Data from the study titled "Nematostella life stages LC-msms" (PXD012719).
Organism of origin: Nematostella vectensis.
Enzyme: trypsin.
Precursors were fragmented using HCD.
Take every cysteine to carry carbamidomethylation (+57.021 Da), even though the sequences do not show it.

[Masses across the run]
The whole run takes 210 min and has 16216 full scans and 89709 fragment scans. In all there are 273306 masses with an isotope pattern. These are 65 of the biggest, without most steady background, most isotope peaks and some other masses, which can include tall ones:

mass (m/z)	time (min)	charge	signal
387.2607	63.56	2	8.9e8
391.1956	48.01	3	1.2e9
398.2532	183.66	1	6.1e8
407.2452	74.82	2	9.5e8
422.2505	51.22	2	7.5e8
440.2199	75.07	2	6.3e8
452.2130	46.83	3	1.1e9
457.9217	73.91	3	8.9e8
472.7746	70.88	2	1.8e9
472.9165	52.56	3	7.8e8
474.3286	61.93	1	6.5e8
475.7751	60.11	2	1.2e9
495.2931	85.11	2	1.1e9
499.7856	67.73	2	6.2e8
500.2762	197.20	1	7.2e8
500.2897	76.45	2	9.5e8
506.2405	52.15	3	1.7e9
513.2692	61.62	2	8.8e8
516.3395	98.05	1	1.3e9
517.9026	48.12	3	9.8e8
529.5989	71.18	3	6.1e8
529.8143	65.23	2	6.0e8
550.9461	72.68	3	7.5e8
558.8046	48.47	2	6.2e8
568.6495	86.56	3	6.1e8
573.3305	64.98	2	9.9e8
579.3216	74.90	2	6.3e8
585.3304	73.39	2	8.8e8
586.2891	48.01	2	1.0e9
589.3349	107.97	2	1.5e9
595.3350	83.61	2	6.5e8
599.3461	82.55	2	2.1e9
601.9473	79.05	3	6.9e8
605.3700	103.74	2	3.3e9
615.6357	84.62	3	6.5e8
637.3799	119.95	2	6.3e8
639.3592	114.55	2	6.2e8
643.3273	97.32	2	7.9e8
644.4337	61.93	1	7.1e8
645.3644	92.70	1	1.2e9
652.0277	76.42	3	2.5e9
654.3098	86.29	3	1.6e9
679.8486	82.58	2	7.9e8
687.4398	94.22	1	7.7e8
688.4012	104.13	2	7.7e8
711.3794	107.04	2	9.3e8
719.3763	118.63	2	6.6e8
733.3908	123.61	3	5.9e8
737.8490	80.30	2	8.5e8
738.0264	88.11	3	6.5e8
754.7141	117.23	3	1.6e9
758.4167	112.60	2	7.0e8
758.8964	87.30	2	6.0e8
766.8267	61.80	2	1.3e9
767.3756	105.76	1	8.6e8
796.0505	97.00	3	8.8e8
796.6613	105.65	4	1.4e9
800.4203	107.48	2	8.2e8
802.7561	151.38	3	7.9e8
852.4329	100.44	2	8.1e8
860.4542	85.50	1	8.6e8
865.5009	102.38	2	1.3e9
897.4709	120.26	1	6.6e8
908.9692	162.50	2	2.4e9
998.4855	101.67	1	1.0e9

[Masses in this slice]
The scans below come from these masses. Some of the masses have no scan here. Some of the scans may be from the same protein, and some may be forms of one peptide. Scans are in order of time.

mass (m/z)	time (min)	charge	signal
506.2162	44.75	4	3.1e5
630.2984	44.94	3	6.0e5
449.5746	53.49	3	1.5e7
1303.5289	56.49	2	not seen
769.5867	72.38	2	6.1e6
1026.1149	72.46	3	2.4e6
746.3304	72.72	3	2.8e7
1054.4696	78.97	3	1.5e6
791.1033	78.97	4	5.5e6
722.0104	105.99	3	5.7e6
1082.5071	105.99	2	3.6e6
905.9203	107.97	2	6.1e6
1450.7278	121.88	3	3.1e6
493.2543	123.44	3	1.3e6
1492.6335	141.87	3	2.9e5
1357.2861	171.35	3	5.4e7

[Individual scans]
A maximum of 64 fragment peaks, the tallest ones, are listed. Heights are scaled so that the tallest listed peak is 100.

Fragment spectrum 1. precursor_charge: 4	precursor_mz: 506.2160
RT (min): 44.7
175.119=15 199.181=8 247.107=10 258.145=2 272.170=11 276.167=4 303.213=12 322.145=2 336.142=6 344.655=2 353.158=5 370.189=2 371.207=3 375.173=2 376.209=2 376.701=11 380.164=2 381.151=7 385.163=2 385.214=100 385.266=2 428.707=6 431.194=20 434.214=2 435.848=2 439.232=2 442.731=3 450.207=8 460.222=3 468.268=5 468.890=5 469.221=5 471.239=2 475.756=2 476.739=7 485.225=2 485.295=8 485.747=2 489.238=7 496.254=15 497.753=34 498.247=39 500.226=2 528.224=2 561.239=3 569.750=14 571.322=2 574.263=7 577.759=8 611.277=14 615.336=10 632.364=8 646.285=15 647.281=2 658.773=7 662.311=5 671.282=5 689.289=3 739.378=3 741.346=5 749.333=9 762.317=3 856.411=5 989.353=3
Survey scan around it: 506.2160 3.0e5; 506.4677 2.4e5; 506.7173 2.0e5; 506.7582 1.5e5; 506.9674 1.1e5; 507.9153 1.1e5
Explained peaks: y1+ 175.119, y2+ 276.167, y3+ 439.232, y4+ 496.254, y5+ 611.277, y6+ 739.378, y6++ 370.189, y7++ 450.207, y10++ 658.773, y9-H2O++ 569.750, b4-H2O+ 460.222, b5-H2O+ 574.263, b6-NH3+ 689.289, b6-H2O++ 344.655
Proposed sequence: EYKGNNCEQCKDGYTR
Confidence in the match: 0.99
Also possible: none in contention

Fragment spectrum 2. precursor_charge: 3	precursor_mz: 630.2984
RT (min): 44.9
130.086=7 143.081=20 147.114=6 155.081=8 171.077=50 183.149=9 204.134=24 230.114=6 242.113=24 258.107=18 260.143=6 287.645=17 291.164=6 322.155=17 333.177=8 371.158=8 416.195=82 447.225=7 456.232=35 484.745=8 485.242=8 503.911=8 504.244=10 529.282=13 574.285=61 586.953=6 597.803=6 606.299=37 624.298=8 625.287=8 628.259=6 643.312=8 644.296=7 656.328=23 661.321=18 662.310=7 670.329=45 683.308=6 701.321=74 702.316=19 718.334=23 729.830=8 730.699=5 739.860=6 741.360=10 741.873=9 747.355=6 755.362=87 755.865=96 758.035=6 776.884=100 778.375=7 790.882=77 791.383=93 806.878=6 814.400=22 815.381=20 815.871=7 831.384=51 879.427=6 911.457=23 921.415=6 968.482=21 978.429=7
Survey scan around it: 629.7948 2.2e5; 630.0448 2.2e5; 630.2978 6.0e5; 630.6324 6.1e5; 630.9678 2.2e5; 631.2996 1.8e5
Explained peaks: y1+ 147.114, y2+ 204.134, y3+ 291.164, y5+ 529.282, y6+ 644.296, y7+ 701.321, y8+ 814.400, y9+ 911.457, y9++ 456.232, y10+ 968.482, y10++ 484.745, y18++ 815.381, y19++ 879.427, b2+ 260.143, b10+ 921.415, b11+ 978.429, y1-NH3+ 130.086, y7-H2O+ 683.308, y9-H2O++ 447.225, precursor-H2O+++ 624.298, y10++ iso1 485.242
Proposed sequence: MKGNTGSSGTGPIGDHTSGK
Confidence in the match: 0.99
Also possible: none in contention

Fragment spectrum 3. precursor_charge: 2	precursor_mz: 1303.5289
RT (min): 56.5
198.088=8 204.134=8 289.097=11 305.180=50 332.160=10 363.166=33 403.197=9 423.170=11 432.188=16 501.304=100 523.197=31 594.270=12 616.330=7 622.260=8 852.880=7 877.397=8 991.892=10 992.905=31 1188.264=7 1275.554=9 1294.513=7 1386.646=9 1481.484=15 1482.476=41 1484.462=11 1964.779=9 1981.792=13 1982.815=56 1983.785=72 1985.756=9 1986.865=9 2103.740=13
Explained peaks: y2+ 204.134, y3+ 305.180, y5+ 501.304, y6+ 616.330, y8+ 877.397, y17+ 1981.792, b3+ 363.166, b4+ 523.197, b5+ 622.260, y17-NH3+ 1964.779, a5+ 594.270, int QC 289.097
Proposed sequence: YAQCVPCQCYGHSDTCDPVTGK picked at isotope +3
Confidence in the match: 0.90
Also possible: none in contention

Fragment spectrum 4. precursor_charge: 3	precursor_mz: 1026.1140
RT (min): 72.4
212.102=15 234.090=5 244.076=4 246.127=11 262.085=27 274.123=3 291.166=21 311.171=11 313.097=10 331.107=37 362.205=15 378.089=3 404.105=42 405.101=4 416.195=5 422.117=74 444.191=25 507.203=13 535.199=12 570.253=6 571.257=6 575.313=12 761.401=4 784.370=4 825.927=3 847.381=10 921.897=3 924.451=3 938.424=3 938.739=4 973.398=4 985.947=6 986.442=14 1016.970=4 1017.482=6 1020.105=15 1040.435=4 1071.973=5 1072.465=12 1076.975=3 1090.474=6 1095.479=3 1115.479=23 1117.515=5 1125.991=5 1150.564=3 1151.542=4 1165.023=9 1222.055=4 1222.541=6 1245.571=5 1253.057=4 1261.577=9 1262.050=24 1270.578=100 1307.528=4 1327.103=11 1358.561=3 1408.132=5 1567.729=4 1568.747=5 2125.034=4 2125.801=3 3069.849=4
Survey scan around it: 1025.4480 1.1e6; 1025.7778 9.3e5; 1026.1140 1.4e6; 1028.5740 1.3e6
Explained peaks: y3+ 291.166, y4+ 362.205, y6+ 575.313, y7+ 761.401, y8+ 924.451, y10+ 1150.564, y13+ 1567.729, y13++ 784.370, y15++ 921.897, y16++ 985.947, y18++ 1071.973, y19++ 1115.479, y20++ 1165.023, y21++ 1222.055, y22++ 1270.578, y23++ 1327.103, y24+++ 938.424, b2+ 262.085, b3+ 422.117, b4+ 535.199, b21++ 1307.528, y22-H2O++ 1261.577, y22-NH3++ 1262.050, b2-H2O+ 244.076, b3-H2O+ 404.105, a2+ 234.090, a4+ 507.203, int PN 212.102, int CL-CO 246.127, int CL 274.123, int PNV 311.171, int PNVSGD 570.253, int PNVSGD iso1 571.257, y16++ iso1 986.442
Proposed sequence: CTCLPNVSGDKCDTCRPEYWNVASGK picked at isotope +2
Confidence in the match: 0.99
Also possible: none in contention

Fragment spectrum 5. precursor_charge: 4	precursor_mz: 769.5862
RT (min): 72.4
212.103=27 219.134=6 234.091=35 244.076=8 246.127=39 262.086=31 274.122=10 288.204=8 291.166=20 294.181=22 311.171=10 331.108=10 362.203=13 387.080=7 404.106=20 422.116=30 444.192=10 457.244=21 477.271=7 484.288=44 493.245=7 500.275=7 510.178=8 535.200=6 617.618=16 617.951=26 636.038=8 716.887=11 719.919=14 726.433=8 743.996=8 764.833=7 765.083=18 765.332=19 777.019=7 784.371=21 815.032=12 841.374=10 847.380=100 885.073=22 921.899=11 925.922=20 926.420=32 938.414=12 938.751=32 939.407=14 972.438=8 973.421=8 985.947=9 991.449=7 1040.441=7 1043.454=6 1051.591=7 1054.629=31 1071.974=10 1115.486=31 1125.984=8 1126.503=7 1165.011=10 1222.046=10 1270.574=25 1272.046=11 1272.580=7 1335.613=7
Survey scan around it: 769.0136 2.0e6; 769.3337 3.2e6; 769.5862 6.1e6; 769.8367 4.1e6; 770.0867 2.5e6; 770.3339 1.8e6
Explained peaks: y3+ 291.166, y4+ 362.203, y13++ 784.371, y15++ 921.899, y16++ 985.947, y17++ 1043.454, y18++ 1071.974, y19++ 1115.486, y19+++ 743.996, y20++ 1165.011, y20+++ 777.019, y21++ 1222.046, y21+++ 815.032, y22++ 1270.574, y22+++ 847.380, y23+++ 885.073, y24+++ 938.414, b2+ 262.086, b3+ 422.116, b4+ 535.200, b2-H2O+ 244.076, b3-H2O+ 404.106, a2+ 234.091, precursor-H2O++++ 764.833, precursor-NH3++++ 765.083, int PN 212.103, int CL-CO 246.127, int CL 274.122, int PNV 311.171, precursor-NH3++++ iso1 765.332, y24+++ iso1 938.751
Proposed sequence: CTCLPNVSGDKCDTCRPEYWNVASGK picked at isotope +1
Confidence in the match: 0.99
Also possible: none in contention

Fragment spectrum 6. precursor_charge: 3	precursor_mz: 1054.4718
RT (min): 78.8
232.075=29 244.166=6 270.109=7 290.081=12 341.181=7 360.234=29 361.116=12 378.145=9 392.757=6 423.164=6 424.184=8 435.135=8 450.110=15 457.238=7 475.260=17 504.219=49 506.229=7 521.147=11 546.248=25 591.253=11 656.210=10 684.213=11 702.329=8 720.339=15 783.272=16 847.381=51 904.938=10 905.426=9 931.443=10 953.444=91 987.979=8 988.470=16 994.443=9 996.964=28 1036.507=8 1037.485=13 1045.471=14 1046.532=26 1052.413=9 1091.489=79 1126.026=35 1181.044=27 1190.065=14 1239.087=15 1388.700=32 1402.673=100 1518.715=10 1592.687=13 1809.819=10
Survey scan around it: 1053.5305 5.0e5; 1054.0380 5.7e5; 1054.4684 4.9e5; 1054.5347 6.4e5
Explained peaks: y3+ 360.234, y4+ 475.260, y7+ 847.381, y7++ 424.184, y8+ 994.443, y9+ 1091.489, y9++ 546.248, y12+ 1402.673, y17++ 953.444, y18++ 996.964, y23++ 1239.087, b2+ 232.075, b3+ 361.116, b4+ 521.147, b5+ 684.213, b6+ 783.272, y19-H2O++ 1037.485, y22-NH3++ 1181.044, a5+ 656.210, int CE 290.081, int CEC 450.110, int PPGHD 504.219
Proposed sequence: ACECYVQGTVSPPGHDPTLPFPCDDKGR picked at isotope +1
Confidence in the match: 0.99
Also possible: none in contention

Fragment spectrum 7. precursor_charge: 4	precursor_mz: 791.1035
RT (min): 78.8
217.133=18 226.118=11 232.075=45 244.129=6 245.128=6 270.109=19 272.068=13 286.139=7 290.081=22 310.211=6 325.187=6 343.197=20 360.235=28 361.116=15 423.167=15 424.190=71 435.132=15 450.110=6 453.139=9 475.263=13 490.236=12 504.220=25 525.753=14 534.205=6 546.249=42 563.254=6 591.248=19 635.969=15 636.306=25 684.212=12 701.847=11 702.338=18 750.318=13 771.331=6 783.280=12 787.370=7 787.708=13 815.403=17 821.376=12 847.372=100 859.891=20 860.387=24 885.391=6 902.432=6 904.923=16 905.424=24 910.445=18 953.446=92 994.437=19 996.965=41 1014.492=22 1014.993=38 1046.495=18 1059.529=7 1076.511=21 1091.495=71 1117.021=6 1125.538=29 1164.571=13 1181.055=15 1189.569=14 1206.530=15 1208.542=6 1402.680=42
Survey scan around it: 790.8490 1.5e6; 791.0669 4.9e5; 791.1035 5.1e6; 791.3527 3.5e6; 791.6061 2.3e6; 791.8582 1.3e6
Explained peaks: y3+ 360.235, y4+ 475.263, y6+ 750.318, y7+ 847.372, y7++ 424.190, y8+ 994.437, y9+ 1091.495, y9++ 546.249, y12+ 1402.680, y12++ 701.847, y16++ 904.923, y17++ 953.446, y17+++ 635.969, y18++ 996.965, y19++ 1046.495, y21++ 1125.538, y22++ 1189.569, b2+ 232.075, b3+ 361.116, b5+ 684.212, b6+ 783.280, y21-NH3++ 1117.021, y22-NH3++ 1181.055, int PF-CO 217.133, int DK 244.129, int PF 245.128, int CE-H2O 272.068, int CE 290.081, int CYV 423.167, int CEC 450.110, int PPGHD 504.220, y17+++ iso1 636.306, y16++ iso1 905.424
Proposed sequence: ACECYVQGTVSPPGHDPTLPFPCDDKGR picked at isotope +1
Confidence in the match: 0.99
Also possible: none in contention

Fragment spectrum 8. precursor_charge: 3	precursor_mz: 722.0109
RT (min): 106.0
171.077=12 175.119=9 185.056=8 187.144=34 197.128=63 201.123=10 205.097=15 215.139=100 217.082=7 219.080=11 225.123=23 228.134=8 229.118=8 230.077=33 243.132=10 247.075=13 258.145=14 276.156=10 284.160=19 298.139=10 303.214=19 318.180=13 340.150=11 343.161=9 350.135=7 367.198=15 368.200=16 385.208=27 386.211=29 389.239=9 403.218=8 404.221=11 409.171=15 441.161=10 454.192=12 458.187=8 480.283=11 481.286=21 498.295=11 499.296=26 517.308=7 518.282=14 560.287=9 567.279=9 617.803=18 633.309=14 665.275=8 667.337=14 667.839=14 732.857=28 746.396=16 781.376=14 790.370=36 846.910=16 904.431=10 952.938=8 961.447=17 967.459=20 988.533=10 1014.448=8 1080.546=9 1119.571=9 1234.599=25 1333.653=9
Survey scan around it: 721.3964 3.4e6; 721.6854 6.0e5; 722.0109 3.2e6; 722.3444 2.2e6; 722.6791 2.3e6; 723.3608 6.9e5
Explained peaks: y2+ 276.156, y3+ 389.239, y4+ 518.282, y5+ 633.309, y6+ 746.396, y8+ 988.533, y9+ 1119.571, y9++ 560.287, y10+ 1234.599, y10++ 617.803, y11++ 667.337, y12++ 732.857, y13++ 790.370, y14++ 846.910, y16++ 961.447, b2+ 243.132, y2-H2O+ 258.145, y16-NH3++ 952.938, b2-H2O+ 225.123, b3-H2O+ 340.150, b4-H2O+ 454.192, b5-H2O+ 567.279, a2+ 215.139, int ID-CO 201.123, int DM-CO 219.080, int NL 228.134, int ID 229.118, int DN 230.077, int DM 247.075, int IDN 343.161, int DNLD 458.187, y11++ iso1 667.839
Proposed sequence: EIDNLDMVDMNKLDELEK
Confidence in the match: 0.99
Also possible: none in contention

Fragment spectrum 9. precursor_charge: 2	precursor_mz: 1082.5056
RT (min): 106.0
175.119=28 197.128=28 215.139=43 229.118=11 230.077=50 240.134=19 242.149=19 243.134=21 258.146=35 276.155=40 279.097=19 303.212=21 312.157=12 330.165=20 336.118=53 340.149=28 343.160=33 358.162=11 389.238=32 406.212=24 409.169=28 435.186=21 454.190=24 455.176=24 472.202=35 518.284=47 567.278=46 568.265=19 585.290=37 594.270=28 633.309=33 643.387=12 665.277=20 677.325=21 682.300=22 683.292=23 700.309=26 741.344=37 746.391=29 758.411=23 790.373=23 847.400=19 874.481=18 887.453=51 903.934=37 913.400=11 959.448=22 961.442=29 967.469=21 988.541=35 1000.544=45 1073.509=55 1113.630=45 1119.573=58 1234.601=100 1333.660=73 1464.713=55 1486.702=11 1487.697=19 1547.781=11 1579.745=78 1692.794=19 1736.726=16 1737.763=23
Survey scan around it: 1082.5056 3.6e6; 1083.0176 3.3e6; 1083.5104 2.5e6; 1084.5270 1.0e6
Same neutral mass as scan 8, in a different charge state and at about the same time. Shared peaks include that scan's y4+, y5+, y6+, y8+, y9+, y10+, y13++ and y16++.
Explained peaks: y2+ 276.155, y3+ 389.238, y4+ 518.284, y5+ 633.309, y6+ 746.391, y7+ 874.481, y8+ 988.541, y9+ 1119.573, y10+ 1234.601, y11+ 1333.660, y12+ 1464.713, y13+ 1579.745, y13++ 790.373, y14+ 1692.794, y15++ 903.934, y16++ 961.442, b2+ 243.134, b3+ 358.162, b4+ 472.202, b5+ 585.290, b6+ 700.309, y2-H2O+ 258.146, b3-H2O+ 340.149, b4-H2O+ 454.190, b4-NH3+ 455.176, b5-H2O+ 567.278, b5-NH3+ 568.265, b6-H2O+ 682.300, b6-NH3+ 683.292, b8-NH3+ 913.400, a2+ 215.139, a3+ 330.165, precursor-H2O++ 1073.509, int ID 229.118, int DN 230.077, int IDN 343.160
Proposed sequence: EIDNLDMVDMNKLDELEK
Confidence in the match: 0.90
Also possible: none in contention

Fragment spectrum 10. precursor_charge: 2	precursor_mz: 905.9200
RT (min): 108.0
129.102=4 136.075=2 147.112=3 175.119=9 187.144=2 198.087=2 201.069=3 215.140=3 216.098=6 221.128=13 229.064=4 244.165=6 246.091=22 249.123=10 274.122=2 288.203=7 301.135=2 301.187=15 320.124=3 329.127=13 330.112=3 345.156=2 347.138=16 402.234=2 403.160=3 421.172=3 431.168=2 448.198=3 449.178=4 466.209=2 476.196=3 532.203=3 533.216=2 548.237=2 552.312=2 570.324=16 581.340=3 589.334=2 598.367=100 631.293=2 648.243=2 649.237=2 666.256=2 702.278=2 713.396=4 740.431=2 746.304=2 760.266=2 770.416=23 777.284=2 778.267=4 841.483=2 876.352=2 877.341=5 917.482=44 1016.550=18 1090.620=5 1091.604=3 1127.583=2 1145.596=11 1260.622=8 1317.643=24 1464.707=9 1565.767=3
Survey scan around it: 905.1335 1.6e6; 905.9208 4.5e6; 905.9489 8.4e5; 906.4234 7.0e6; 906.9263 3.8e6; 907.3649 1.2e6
Explained peaks: y1+ 175.119, y2+ 288.203, y5+ 598.367, y6+ 713.396, y7+ 770.416, y8+ 917.482, y9+ 1016.550, y10+ 1145.596, y11+ 1260.622, y12+ 1317.643, y13+ 1464.707, y14+ 1565.767, b2+ 246.091, b3+ 347.138, b6+ 666.256, y5-NH3+ 581.340, y10-H2O+ 1127.583, b2-NH3+ 229.064, b3-H2O+ 329.127, b3-NH3+ 330.112, b4-H2O+ 476.196, b5-H2O+ 533.216, b6-H2O+ 648.243, b7-H2O+ 777.284, b7-NH3+ 778.267, b8-H2O+ 876.352, b8-NH3+ 877.341, int NT-H2O 198.087, int NT 216.098, int TF-CO 221.128, int TF 249.123, int FGD 320.124, int TFGD 421.172
Proposed sequence: MNTFGDEVFGDPNVLR
Confidence in the match: 0.90
Also possible: none in contention

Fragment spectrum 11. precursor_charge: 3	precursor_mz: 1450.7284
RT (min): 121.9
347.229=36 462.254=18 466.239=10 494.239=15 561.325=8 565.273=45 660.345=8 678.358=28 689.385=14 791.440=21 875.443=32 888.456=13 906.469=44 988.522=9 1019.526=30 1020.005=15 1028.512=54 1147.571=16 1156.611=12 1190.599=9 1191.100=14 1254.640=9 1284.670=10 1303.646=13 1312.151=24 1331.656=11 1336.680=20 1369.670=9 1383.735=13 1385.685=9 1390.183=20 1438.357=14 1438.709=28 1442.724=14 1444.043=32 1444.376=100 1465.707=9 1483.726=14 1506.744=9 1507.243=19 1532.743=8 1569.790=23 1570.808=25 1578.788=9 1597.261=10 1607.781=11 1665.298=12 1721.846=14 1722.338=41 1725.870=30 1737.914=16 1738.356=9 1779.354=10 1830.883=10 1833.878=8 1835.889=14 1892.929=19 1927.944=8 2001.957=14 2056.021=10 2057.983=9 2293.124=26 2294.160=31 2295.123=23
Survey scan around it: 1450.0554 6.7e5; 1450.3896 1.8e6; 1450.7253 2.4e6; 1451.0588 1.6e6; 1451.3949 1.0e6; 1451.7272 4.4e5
Explained peaks: y3+ 347.229, y4+ 462.254, y5+ 561.325, y6+ 689.385, y8+ 875.443, y9+ 988.522, y12+ 1336.680, y13+ 1465.707, y14+ 1578.788, y15+ 1725.870, y20+ 2293.124, y24++ 1390.183, y27++ 1532.743, y29++ 1665.298, y30++ 1721.846, y31++ 1779.354, y32++ 1835.889, y34++ 1927.944, b4+ 494.239, b5+ 565.273, b6+ 678.358, b7+ 791.440, b8+ 906.469, b10+ 1156.611, b11+ 1284.670, b12+ 1383.735, b14+ 1569.790, b18+ 2056.021, b18++ 1028.512, b21++ 1190.599, b22++ 1254.640, b23++ 1312.151, b24++ 1385.685, b26++ 1506.744, y25-H2O++ 1438.709, b6-H2O+ 660.345, b8-H2O+ 888.456, b18-H2O++ 1019.526, b18-NH3++ 1020.005, b23-NH3++ 1303.646, a4+ 466.239, precursor-H2O+++ 1444.043, precursor-NH3+++ 1444.376, b21++ iso1 1191.100, b26++ iso1 1507.243, y30++ iso1 1722.338
Proposed sequence: EINHALLDLHQVADTNRDPQVQDFLESNFLGEQVDSIK picked at isotope +2
Confidence in the match: 0.99
Also possible: none in contention

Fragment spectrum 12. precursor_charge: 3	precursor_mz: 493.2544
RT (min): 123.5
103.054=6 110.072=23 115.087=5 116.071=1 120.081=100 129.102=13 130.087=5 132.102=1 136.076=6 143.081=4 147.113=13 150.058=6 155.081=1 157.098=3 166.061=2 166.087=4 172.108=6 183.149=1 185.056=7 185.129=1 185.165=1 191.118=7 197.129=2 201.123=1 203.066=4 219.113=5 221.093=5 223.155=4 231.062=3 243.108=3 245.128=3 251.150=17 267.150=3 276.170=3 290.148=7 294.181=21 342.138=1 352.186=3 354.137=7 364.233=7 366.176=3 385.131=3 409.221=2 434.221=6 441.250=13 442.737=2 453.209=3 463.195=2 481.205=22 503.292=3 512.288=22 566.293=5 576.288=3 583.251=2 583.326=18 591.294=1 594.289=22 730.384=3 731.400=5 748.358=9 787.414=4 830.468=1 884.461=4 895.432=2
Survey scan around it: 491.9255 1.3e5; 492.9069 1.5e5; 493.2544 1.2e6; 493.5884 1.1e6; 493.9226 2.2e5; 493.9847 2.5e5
Explained peaks: y1+ 147.113, y2+ 294.181, y3+ 441.250, y4+ 512.288, y5+ 583.326, y7+ 787.414, y8+ 884.461, y8++ 442.737, b2+ 231.062, b4+ 481.205, b5+ 594.289, b7+ 748.358, b8+ 895.432, y1-H2O+ 129.102, y1-NH3+ 130.087, y2-H2O+ 276.170, y5-NH3+ 566.293, y8-NH3++ 434.221, b4-H2O+ 463.195, a2+ 203.066, a4+ 453.209, int AA-CO 115.087, int AA 143.081, int PG 155.081, int FA-CO 191.118, int FA 219.113, int IH-CO 223.155, int IH 251.150, int FAA 290.148, int IHL 364.233, int DIH 366.176, int PGFAAF 591.294, imm. H 110.072, imm. F 120.081
Proposed sequence: DDIHLPGFAAFFK
Confidence in the match: 0.99
Also possible: none in contention

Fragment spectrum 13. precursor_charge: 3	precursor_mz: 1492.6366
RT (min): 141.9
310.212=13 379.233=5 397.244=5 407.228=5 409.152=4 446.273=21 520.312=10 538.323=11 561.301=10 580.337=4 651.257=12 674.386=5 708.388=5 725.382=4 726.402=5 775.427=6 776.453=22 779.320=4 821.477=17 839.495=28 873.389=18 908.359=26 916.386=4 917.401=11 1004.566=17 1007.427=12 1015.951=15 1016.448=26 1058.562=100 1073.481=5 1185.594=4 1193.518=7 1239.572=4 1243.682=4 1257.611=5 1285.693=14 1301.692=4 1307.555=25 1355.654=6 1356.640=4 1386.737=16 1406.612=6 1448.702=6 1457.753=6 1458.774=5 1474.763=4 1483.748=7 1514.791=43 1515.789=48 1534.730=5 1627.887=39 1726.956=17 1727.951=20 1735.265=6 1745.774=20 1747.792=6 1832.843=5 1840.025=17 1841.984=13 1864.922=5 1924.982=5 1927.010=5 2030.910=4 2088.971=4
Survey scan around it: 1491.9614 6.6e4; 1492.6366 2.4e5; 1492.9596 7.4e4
Explained peaks: y5+ 651.257, y6+ 779.320, y7+ 908.359, y8+ 1007.427, y9+ 1193.518, y10+ 1307.555, y11+ 1406.612, y14+ 1745.774, y14++ 873.389, y17+ 2030.910, y17++ 1015.951, y18++ 1073.481, b3+ 409.152, y17++ iso1 1016.448
Proposed sequence: MNYADQGTGMLDGMFFESAVYDPTSPNQVNWVEQCSCPK picked at isotope +2
Confidence in the match: 0.85
Also possible: none in contention

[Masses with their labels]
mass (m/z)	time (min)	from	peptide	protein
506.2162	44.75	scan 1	EYKGNNCEQCKDGYTR	Laminin subunit gamma-1 (A7SIF3)
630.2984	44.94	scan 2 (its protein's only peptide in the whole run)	MKGNTGSSGTGPIGDHTSGK	MAM domain-containing protein (A7S9K7) (rests on one peptide)
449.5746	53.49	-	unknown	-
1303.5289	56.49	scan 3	YAQCVPCQCYGHSDTCDPVTGK picked at isotope +3	Laminin subunit gamma-1 (A7SIF3)
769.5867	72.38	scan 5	CTCLPNVSGDKCDTCRPEYWNVASGK picked at isotope +1	Laminin subunit gamma-1 (A7SIF3)
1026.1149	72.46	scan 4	CTCLPNVSGDKCDTCRPEYWNVASGK picked at isotope +2	Laminin subunit gamma-1 (A7SIF3)
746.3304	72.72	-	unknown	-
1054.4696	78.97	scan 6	ACECYVQGTVSPPGHDPTLPFPCDDKGR picked at isotope +1	Laminin subunit gamma-1 (A7SIF3)
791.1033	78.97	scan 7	ACECYVQGTVSPPGHDPTLPFPCDDKGR picked at isotope +1	Laminin subunit gamma-1 (A7SIF3)
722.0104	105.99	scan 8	EIDNLDMVDMNKLDELEK	Laminin subunit gamma-1 (A7SIF3)
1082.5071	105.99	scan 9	EIDNLDMVDMNKLDELEK	Laminin subunit gamma-1 (A7SIF3)
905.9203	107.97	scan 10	MNTFGDEVFGDPNVLR	Laminin subunit gamma-1 (A7SIF3)
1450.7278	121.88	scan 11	EINHALLDLHQVADTNRDPQVQDFLESNFLGEQVDSIK picked at isotope +2	Ferritin (A7S8I5)
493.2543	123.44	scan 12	DDIHLPGFAAFFK	Ferritin (A7S8I5)
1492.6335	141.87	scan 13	MNYADQGTGMLDGMFFESAVYDPTSPNQVNWVEQCSCPK picked at isotope +2	Laminin subunit gamma-1 (A7SIF3)
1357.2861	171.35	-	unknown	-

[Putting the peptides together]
- Scans 1, 3, 4, 5, 6, 7, 8, 9, 10 and 13: 7 peptides of Laminin subunit gamma-1 (NEMVEDRAFT_v1g119462, A7SIF3). These scans cover residues 234-249, 636-690, 698-719, 863-916 and 1500-1517 of its 1586 residues.
- Scans 11 and 12: 2 peptides of Ferritin (NEMVEDRAFT_v1g208427, A7S8I5). These scans cover residues 117-129 and 182-219 of its 248 residues.